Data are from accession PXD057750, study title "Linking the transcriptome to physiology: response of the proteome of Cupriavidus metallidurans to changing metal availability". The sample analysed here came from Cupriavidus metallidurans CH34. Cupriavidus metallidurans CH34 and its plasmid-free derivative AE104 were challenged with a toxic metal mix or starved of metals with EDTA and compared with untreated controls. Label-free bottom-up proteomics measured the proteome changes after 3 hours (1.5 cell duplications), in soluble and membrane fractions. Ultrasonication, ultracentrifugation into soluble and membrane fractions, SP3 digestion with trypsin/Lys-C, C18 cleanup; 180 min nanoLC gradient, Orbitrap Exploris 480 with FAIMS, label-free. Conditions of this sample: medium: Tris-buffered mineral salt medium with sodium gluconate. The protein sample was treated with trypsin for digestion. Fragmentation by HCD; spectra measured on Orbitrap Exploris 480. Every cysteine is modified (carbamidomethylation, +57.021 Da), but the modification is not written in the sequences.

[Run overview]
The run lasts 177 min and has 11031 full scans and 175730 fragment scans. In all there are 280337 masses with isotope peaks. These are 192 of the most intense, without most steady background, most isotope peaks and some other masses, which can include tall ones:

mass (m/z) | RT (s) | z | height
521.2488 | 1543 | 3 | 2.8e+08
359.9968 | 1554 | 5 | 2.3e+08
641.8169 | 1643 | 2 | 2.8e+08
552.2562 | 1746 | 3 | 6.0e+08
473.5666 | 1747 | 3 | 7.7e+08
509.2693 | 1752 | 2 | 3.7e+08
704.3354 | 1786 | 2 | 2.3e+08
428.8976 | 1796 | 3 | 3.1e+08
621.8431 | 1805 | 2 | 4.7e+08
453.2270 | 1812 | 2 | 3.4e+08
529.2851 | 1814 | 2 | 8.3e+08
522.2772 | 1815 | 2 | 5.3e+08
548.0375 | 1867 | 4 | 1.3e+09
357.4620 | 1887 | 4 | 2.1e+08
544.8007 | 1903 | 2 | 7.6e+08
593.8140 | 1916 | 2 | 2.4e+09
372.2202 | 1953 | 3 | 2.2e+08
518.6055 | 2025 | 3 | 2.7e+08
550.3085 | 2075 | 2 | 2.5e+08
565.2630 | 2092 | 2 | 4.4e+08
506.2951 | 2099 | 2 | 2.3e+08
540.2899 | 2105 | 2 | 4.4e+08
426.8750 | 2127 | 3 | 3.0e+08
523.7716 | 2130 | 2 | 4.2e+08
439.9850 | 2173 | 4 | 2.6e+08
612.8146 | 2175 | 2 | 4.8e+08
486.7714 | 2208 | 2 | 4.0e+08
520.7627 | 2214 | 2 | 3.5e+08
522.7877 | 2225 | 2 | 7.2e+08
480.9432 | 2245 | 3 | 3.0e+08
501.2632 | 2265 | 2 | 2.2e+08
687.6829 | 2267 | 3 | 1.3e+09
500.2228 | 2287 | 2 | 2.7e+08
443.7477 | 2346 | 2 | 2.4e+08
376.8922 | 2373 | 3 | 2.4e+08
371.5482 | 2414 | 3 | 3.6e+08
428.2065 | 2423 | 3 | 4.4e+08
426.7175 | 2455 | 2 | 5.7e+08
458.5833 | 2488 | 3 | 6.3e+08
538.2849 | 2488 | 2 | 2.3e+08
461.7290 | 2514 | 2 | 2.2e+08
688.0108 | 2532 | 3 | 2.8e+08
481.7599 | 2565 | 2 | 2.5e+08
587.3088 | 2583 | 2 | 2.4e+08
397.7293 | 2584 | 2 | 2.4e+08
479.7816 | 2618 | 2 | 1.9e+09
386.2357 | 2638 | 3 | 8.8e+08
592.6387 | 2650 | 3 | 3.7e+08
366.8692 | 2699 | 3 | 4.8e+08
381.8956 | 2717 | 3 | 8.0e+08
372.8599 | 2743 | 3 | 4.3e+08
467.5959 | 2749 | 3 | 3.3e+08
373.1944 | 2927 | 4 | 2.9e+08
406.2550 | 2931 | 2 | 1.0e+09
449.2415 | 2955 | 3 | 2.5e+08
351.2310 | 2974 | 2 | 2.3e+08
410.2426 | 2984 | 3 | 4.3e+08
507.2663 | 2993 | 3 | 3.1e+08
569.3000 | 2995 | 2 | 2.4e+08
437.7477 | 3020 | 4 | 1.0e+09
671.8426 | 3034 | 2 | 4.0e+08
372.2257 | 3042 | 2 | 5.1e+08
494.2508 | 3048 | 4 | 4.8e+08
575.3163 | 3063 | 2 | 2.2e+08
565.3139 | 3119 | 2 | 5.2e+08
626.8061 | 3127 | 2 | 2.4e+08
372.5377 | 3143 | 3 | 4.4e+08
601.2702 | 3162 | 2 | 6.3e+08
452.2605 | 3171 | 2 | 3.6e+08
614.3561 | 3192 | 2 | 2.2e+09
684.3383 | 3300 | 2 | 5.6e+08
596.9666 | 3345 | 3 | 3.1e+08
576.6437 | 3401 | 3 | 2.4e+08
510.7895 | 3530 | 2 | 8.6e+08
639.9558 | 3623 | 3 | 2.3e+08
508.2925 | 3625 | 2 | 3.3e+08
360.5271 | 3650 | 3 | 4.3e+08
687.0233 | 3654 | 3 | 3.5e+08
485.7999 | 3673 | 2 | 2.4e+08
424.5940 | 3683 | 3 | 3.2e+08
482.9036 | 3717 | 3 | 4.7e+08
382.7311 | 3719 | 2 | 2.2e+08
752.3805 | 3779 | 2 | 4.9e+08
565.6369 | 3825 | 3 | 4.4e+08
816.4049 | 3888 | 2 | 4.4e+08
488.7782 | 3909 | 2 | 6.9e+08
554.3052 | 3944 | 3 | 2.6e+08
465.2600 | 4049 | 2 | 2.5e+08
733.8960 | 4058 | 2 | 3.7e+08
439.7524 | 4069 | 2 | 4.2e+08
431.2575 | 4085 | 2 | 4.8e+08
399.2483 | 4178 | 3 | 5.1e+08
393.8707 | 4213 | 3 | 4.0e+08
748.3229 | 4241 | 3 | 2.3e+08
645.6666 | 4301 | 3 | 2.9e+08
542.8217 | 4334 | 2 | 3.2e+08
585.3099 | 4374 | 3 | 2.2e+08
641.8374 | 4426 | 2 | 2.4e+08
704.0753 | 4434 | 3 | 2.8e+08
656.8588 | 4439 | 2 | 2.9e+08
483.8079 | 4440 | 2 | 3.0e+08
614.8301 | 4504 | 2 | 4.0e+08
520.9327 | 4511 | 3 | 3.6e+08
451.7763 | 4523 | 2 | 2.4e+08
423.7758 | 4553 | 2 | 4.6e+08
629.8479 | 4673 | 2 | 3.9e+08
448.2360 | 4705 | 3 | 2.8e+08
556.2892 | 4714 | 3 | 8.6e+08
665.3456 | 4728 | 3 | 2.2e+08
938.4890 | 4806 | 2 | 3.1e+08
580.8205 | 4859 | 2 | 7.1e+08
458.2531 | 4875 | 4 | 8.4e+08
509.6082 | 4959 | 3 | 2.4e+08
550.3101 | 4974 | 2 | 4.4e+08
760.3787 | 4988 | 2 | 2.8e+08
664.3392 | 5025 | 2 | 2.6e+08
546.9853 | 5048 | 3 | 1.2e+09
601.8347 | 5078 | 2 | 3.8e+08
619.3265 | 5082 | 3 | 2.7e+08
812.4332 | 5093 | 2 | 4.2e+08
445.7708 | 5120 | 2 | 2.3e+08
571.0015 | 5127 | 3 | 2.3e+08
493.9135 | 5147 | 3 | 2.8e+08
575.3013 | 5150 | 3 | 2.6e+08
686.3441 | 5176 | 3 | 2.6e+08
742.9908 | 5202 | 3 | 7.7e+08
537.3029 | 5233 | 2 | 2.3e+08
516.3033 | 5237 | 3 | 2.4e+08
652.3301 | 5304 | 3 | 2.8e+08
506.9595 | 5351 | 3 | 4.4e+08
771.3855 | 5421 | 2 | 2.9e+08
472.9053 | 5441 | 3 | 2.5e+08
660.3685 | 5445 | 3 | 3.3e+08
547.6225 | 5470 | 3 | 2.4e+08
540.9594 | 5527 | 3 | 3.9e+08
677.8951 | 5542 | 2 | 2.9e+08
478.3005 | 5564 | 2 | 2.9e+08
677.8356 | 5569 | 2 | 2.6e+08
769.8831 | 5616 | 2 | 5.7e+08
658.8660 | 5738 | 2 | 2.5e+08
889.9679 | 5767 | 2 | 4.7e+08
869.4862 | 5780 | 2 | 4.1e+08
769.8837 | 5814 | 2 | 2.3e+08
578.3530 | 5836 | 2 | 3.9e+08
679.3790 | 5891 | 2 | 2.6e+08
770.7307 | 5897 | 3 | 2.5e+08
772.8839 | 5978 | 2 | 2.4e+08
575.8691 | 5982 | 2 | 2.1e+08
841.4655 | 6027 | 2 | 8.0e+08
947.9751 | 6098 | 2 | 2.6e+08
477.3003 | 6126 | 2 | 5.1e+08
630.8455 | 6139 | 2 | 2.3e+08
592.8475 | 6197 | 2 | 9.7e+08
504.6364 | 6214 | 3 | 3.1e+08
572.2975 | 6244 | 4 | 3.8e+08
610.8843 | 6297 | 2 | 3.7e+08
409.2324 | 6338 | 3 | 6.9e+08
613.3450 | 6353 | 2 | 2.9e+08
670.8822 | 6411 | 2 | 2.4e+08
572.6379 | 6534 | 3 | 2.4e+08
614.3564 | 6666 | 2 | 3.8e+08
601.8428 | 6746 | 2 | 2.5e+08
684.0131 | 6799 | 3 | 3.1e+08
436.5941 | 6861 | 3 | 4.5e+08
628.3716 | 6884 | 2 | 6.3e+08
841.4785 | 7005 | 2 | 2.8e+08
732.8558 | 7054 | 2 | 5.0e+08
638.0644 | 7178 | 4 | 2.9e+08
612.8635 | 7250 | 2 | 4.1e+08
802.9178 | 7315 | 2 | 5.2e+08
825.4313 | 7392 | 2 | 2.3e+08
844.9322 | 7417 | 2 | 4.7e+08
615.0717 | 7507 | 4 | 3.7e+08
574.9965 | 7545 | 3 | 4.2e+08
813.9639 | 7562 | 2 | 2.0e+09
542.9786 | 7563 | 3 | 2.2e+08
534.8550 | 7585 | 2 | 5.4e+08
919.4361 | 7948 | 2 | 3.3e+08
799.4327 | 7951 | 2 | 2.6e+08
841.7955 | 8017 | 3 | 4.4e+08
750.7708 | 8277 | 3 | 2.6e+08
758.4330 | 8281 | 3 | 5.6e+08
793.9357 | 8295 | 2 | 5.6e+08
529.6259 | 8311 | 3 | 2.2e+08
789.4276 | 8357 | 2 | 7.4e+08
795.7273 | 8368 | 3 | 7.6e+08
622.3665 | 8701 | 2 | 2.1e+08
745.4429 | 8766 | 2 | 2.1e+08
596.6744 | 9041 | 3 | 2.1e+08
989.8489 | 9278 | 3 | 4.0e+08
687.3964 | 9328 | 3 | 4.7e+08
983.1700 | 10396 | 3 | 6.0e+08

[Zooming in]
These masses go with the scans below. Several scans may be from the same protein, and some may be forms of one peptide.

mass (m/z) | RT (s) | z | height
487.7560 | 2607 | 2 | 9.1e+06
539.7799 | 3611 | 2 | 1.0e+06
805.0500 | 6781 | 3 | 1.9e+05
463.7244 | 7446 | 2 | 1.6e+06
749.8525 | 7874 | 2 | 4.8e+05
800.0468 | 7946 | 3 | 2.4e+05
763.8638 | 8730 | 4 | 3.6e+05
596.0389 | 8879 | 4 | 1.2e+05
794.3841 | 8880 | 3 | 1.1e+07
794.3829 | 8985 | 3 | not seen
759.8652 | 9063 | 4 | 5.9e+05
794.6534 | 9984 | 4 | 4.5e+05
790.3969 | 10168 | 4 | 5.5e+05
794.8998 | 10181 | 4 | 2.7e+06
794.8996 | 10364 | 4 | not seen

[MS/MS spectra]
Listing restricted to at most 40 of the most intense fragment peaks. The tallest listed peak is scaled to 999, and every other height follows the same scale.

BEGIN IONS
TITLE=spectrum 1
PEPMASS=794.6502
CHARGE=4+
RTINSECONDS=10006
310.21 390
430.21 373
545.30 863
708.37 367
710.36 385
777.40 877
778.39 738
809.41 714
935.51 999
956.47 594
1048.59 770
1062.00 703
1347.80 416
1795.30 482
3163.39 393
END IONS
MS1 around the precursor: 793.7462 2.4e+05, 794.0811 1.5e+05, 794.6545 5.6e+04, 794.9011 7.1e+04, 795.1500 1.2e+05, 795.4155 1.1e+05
Fragment annotation:
  545.30 y(4)
  708.37 y(5)
  809.41 y(6)
  956.47 y(7)
  310.21 int PVI
Plausible peptides:
1. VPVINGLTNEYHPCQVLADVFTYIEQR: weak
From: Ornithine carbamoyltransferase (argF, Q1LJA1), if the peptide is right

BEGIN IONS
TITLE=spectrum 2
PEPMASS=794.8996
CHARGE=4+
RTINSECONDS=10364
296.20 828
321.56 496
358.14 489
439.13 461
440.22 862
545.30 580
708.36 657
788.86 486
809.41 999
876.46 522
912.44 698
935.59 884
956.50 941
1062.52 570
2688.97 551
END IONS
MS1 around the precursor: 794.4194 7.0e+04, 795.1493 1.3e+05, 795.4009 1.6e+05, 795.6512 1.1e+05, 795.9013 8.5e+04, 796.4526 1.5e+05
Fragment annotation:
  545.30 y(4)
  708.36 y(5)
  809.41 y(6)
  956.50 y(7)
  296.20 b(3)
Plausible peptides:
1. VPVIN[Deamidated]GLTNEYHPCQVLADVFTYIEQR: weak
2. VPVINGLTN[Deamidated]EYHPCQVLADVFTYIEQR: very weak
From: Ornithine carbamoyltransferase (argF, Q1LJA1), if the peptide is right

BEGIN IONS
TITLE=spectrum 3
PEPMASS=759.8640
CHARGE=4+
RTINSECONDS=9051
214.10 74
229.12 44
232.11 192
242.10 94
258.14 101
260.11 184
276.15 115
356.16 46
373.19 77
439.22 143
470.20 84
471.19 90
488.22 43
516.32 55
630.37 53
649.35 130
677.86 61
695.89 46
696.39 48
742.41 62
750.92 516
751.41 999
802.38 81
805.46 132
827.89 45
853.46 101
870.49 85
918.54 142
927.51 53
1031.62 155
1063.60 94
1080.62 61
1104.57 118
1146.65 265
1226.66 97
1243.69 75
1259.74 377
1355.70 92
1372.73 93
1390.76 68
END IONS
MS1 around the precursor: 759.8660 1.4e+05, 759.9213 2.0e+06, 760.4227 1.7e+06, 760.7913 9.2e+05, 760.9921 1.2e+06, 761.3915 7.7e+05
Fragment annotation:
  802.38 y(7)
  229.12 b(2)
Plausible peptides:
1. LDFTFHFSAPPGYQLDPAMVPDWAASR: weak
From: Ornithine carbamoyltransferase (argF, Q1LJA1), if the peptide is right

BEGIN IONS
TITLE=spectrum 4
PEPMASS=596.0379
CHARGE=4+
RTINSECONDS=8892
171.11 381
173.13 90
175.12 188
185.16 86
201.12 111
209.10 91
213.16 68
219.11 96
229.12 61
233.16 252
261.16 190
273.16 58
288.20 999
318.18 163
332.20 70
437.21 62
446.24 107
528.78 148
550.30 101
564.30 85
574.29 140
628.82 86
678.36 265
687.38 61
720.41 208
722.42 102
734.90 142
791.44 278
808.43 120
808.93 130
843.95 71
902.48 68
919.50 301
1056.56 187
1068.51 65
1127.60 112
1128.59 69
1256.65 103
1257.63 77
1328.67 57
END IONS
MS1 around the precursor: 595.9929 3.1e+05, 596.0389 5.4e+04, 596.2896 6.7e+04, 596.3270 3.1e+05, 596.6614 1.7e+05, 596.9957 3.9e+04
Fragment annotation:
  175.12 y(1)
  446.24 y(4)
  574.29 y(5)
  687.38 y(6)
  201.12 b(2)
  173.13 a(2)
Plausible peptides:
1. TVAWIGDANNMAYTWIQAAER: strong
From: Ornithine carbamoyltransferase (argF, Q1LJA1)

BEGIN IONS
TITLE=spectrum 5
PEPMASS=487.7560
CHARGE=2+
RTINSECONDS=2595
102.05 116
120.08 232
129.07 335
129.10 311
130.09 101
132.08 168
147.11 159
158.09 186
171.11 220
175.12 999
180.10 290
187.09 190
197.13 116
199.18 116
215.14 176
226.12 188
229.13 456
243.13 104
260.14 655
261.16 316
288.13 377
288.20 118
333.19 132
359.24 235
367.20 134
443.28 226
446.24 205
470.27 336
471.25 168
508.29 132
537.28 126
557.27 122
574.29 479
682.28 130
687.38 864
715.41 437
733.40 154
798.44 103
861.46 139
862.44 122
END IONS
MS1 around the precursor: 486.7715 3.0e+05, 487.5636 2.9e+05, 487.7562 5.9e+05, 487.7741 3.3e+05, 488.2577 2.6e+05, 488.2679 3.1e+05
Relative to scan 4, the neutral mass is about 1406.63 Da lighter. Recurring here: that scan's y(1), y(4), y(5) and y(6).
Fragment annotation:
  175.12 y(1)
  446.24 y(4)
  574.29 y(5)
  687.38 y(6)
  288.13 b(2)
  158.09 y(1)-17
  557.27 y(5)-17
  260.14 a(2)
  102.05 imm. E
Plausible peptides:
1. TWIQAAER: very strong
From: Ornithine carbamoyltransferase (argF, Q1LJA1)

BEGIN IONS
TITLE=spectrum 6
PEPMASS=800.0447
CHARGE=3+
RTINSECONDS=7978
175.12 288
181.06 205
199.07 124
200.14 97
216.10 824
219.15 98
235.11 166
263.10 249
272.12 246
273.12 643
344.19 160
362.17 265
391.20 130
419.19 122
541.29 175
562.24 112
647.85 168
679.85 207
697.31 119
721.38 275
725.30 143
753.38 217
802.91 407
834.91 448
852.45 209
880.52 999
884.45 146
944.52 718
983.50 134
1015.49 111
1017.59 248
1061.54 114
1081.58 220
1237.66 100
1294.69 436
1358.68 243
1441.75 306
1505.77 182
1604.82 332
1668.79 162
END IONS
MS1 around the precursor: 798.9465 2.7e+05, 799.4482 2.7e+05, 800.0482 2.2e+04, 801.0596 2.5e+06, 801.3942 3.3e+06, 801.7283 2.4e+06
Fragment annotation: no ion series assigned
Plausible peptides: unidentified

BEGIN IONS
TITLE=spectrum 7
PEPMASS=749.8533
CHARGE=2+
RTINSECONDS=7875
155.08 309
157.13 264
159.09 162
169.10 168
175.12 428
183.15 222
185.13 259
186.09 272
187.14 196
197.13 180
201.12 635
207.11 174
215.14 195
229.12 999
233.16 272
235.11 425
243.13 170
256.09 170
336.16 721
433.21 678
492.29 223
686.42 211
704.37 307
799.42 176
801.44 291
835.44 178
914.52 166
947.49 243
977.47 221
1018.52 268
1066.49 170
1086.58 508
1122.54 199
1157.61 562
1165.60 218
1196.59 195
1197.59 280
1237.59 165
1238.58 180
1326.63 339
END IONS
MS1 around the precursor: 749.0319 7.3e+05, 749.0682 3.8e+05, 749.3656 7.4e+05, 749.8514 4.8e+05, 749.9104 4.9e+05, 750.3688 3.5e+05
Fragment annotation:
  336.16 y(3)
  433.21 y(4)
  229.12 b(2)
  1066.49 b(9)
  977.47 b(8)-18
  201.12 a(2)
Plausible peptides:
1. LDFTFHFSAPPGY: weak
From: Ornithine carbamoyltransferase (argF, Q1LJA1), if the peptide is right

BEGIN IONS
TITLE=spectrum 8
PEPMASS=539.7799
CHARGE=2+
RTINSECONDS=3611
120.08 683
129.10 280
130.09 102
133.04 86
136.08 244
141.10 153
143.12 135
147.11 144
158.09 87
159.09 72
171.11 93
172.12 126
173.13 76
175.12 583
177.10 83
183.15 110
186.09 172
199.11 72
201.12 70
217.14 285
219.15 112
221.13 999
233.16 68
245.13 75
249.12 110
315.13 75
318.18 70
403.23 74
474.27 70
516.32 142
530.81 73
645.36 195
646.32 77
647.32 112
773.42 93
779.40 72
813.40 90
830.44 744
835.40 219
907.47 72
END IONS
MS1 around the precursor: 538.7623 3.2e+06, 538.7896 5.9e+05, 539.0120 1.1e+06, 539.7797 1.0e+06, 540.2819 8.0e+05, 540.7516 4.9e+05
Fragment annotation:
  175.12 y(1)
  403.23 y(3)
  516.32 y(4)
  645.36 y(5)
  773.42 y(6)
  830.44 y(7)
  249.12 b(2)
  158.09 y(1)-17
  813.40 y(7)-17
  221.13 a(2)
  186.09 int GQ
  315.13 int GQE
  120.08 imm. F
Plausible peptides:
1. TFGQEIIDR: very strong
From: Ornithine carbamoyltransferase (argF, Q1LJA1)

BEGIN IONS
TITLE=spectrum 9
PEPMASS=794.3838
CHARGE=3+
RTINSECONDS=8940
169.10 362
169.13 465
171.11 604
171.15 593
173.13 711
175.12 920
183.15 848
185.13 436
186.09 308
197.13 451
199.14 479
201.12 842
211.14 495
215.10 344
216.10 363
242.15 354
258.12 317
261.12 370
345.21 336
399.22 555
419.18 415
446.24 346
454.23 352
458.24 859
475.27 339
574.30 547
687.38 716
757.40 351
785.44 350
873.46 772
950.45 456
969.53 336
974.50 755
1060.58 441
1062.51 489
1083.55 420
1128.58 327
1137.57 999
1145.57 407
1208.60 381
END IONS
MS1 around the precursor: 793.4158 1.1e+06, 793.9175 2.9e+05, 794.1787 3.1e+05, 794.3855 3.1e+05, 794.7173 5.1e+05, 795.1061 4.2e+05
The same neutral mass as scan 4, at another charge. Recurring here: that scan's b(2), y(1), y(4), y(5) and y(6).
Fragment annotation:
  175.12 y(1)
  446.24 y(4)
  574.30 y(5)
  687.38 y(6)
  873.46 y(7)
  974.50 y(8)
  1137.57 y(9)
  1208.60 y(10)
  201.12 b(2)
  458.24 b(4)
  173.13 a(2)
Plausible peptides:
1. TVAWIGDANNMAYTWIQAAER: very strong
From: Ornithine carbamoyltransferase (argF, Q1LJA1)

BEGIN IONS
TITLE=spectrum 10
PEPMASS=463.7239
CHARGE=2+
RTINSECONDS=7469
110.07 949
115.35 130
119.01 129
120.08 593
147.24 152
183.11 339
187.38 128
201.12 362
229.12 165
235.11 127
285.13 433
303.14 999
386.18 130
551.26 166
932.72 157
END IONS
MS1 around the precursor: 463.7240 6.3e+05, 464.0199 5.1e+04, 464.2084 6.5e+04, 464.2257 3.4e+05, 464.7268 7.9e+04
Fragment annotation:
  303.14 y(2)
  551.26 y(4)
  229.12 b(2)
  285.13 y(2)-18
  201.12 a(2)
  386.18 int TFH
  110.07 imm. H
  120.08 imm. F
Plausible peptides:
1. LDFTFHF: strong
From: Ornithine carbamoyltransferase (argF, Q1LJA1)

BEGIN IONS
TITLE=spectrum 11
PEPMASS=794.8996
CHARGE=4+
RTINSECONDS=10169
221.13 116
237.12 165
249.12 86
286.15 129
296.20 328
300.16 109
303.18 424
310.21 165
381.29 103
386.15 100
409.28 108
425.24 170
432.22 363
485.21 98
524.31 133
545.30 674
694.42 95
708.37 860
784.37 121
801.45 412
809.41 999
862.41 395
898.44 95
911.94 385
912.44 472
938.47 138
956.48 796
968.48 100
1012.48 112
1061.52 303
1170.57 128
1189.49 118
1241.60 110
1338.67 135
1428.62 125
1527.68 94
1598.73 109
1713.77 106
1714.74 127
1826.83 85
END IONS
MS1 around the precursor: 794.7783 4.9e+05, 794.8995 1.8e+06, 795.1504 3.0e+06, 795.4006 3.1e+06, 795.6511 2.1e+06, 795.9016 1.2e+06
Fragment annotation:
  303.18 y(2)
  432.22 y(3)
  545.30 y(4)
  708.37 y(5)
  809.41 y(6)
  956.48 y(7)
  1170.57 y(9)
  296.20 b(3)
  409.28 b(4)
  524.31 b(5)
  694.42 b(7)
  1338.67 b(12)
  862.41 b(15)(2+)
  911.94 b(16)(2+)
  968.48 b(17)(2+)
  1061.52 b(19)(2+)
  286.15 y(2)-17
  938.47 y(7)-18
  381.29 a(4)
  221.13 int FT-28
  249.12 int FT
  300.16 int LAD
  310.21 int PVI
  386.15 int PCQ
  425.24 int PVIN[Deamidated]
  485.21 int PCQV
  912.44 b(16)(2+) 13C
Plausible peptides:
1. VPVIN[Deamidated]GLTNEYHPCQVLADVFTYIEQR: strong
From: Ornithine carbamoyltransferase (argF, Q1LJA1)

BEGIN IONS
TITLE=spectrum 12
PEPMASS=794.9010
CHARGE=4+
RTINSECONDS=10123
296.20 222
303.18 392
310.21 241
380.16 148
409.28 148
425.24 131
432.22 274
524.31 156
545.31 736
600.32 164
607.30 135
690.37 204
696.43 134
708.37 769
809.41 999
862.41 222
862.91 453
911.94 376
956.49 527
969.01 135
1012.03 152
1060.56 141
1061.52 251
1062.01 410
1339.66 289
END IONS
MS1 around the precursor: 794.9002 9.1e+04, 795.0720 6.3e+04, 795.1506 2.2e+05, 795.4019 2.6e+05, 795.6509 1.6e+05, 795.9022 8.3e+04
Same precursor as scan 11. Shared peaks include that scan's b(16)(2+), b(19)(2+), y(2), y(3), y(4), y(5), y(6) and y(7).
Fragment annotation:
  303.18 y(2)
  432.22 y(3)
  545.31 y(4)
  708.37 y(5)
  809.41 y(6)
  956.49 y(7)
  296.20 b(3)
  409.28 b(4)
  524.31 b(5)
  862.41 b(15)(2+)
  911.94 b(16)(2+)
  1061.52 b(19)(2+)
  310.21 int PVI
  862.91 b(15)(2+) 13C
  1062.01 b(19)(2+) 13C
Plausible peptides:
1. VPVIN[Deamidated]GLTNEYHPCQVLADVFTYIEQR: moderate
2. VPVINGLTN[Deamidated]EYHPCQVLADVFTYIEQR: very weak
From: Ornithine carbamoyltransferase (argF, Q1LJA1)

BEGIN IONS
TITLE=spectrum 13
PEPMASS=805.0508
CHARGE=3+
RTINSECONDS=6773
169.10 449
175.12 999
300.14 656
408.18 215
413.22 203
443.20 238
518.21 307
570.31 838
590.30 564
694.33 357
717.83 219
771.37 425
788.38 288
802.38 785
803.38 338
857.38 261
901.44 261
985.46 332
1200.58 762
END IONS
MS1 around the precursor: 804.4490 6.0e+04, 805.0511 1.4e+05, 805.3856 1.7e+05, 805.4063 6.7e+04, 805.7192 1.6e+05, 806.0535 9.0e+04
Fragment annotation:
  175.12 y(1)
  590.30 y(5)
  802.38 y(7)
  901.44 y(8)
  1200.58 y(11)
  443.20 b(4)
  694.33 b(7)
  857.38 b(8)
  985.46 b(9)
  169.10 int AP
  300.14 int PAM
Plausible peptides:
1. HFSAPPGYQLDPAMVPDWAASR: strong
From: Ornithine carbamoyltransferase (argF, Q1LJA1)

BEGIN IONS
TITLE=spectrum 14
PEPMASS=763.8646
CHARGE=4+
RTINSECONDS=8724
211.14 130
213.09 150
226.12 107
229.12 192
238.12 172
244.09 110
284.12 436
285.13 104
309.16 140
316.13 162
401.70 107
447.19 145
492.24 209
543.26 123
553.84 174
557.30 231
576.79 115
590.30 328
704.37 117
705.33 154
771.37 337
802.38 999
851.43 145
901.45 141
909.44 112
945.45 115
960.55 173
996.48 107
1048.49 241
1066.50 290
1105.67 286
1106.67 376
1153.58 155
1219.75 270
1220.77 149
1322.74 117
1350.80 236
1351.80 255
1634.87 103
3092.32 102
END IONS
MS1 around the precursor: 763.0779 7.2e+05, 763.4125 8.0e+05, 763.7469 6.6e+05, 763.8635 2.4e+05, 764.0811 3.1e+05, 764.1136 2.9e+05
Relative to scan 13, the neutral mass is about 639.30 Da heavier. The peaks in common include scan 13's y(5), y(7) and y(8).
Fragment annotation:
  590.30 y(5)
  705.33 y(6)
  802.38 y(7)
  401.70 y(7)(2+)
  901.45 y(8)
  1048.49 y(9)
  945.45 y(17)(2+)
  229.12 b(2)
  1066.50 b(9)
  284.12 int DPA
  316.13 int PAM[Oxidation]
Plausible peptides:
1. LDFTFHFSAPPGYQLDPAM[Oxidation]VPDWAASR: strong
From: Ornithine carbamoyltransferase (argF, Q1LJA1)

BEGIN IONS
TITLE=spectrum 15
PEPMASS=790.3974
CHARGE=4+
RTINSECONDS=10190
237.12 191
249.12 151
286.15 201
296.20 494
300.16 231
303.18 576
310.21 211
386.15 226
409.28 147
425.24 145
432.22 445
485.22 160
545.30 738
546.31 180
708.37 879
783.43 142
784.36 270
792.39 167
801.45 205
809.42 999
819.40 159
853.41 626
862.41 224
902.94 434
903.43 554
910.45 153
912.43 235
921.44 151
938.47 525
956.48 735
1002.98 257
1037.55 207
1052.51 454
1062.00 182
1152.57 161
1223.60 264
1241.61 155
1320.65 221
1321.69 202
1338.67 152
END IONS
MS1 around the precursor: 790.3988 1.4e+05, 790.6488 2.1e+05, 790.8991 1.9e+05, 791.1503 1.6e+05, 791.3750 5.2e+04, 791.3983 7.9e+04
Fragment annotation:
  303.18 y(2)
  432.22 y(3)
  545.30 y(4)
  708.37 y(5)
  809.42 y(6)
  956.48 y(7)
  1241.61 y(10)
  296.20 b(3)
  409.28 b(4)
  1320.65 b(12)
  853.41 b(15)(2+)
  902.94 b(16)(2+)
  1052.51 b(19)(2+)
  792.39 y(6)-17
  938.47 y(7)-18
  1037.55 y(8)-18
  1152.57 y(9)-18
  1223.60 y(10)-18
  249.12 int FT
  300.16 int LAD
  310.21 int PVI
  386.15 int PCQ
  485.22 int PCQV
  903.43 b(16)(2+) 13C
Plausible peptides:
1. VPVIN[Ammonia-loss]GLTNEYHPCQVLADVFTYIEQR: very weak
2. VPVINGLTN[Ammonia-loss]EYHPCQVLADVFTYIEQR: very weak
3. VPVINGLTNEYHPCQ[Ammonia-loss]VLADVFTYIEQR: very weak
From: Ornithine carbamoyltransferase (argF, Q1LJA1), if the peptide is right

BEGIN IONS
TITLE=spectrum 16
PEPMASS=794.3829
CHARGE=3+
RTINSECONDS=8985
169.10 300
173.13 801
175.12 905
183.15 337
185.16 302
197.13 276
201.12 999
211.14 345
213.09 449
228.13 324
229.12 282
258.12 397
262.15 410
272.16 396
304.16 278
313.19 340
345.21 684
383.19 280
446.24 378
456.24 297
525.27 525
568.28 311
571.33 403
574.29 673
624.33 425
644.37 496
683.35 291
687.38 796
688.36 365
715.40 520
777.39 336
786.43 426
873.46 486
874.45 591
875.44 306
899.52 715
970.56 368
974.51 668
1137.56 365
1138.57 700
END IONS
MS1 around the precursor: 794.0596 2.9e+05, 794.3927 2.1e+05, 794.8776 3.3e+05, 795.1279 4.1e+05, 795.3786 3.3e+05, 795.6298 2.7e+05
Same precursor as scan 9. Shared peaks include that scan's b(2), y(1), y(4), y(5), y(6), y(7), y(8) and y(9).
Fragment annotation:
  175.12 y(1)
  304.16 y(2)
  446.24 y(4)
  574.29 y(5)
  687.38 y(6)
  873.46 y(7)
  974.51 y(8)
  1137.56 y(9)
  201.12 b(2)
  272.16 b(3)
  571.33 b(5)
  173.13 a(2)
Plausible peptides:
1. TVAWIGDANNMAYTWIQAAER: very strong
From: Ornithine carbamoyltransferase (argF, Q1LJA1)

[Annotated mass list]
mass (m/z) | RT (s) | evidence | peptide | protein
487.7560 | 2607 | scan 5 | TWIQAAER | argF
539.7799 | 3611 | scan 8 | TFGQEIIDR | argF
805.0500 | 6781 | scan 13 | HFSAPPGYQLDPAMVPDWAASR | argF
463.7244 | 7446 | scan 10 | LDFTFHF | argF
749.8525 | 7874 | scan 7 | LDFTFHFSAPPGY (only a guess) | argF, if the peptide is right
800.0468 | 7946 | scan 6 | unassigned | -
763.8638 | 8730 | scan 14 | LDFTFHFSAPPGYQLDPAM[Oxidation]VPDWAASR | argF
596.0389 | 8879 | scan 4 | TVAWIGDANNMAYTWIQAAER | argF
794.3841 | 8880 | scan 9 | TVAWIGDANNMAYTWIQAAER | argF
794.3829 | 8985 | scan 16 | TVAWIGDANNMAYTWIQAAER | argF
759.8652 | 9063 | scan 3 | LDFTFHFSAPPGYQLDPAMVPDWAASR (uncertain) | argF, if the peptide is right
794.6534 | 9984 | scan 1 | VPVINGLTNEYHPCQVLADVFTYIEQR (uncertain) | argF, if the peptide is right
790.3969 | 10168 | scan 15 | VPVIN[Ammonia-loss]GLTNEYHPCQVLADVFTYIEQR (only a guess) | argF, if the peptide is right
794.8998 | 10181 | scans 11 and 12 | VPVIN[Deamidated]GLTNEYHPCQVLADVFTYIEQR | argF
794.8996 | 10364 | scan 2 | VPVIN[Deamidated]GLTNEYHPCQVLADVFTYIEQR (only a guess) | argF, if the peptide is right

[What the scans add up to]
- Scans 4, 5, 8, 9, 10, 11, 12, 13, 14 and 16: 7 peptides of Ornithine carbamoyltransferase (argF, Q1LJA1). These scans cover residues 108-116, 123-149 and 156-203 of its 307 residues. Scans 1, 2, 3, 7 and 15 may belong here too.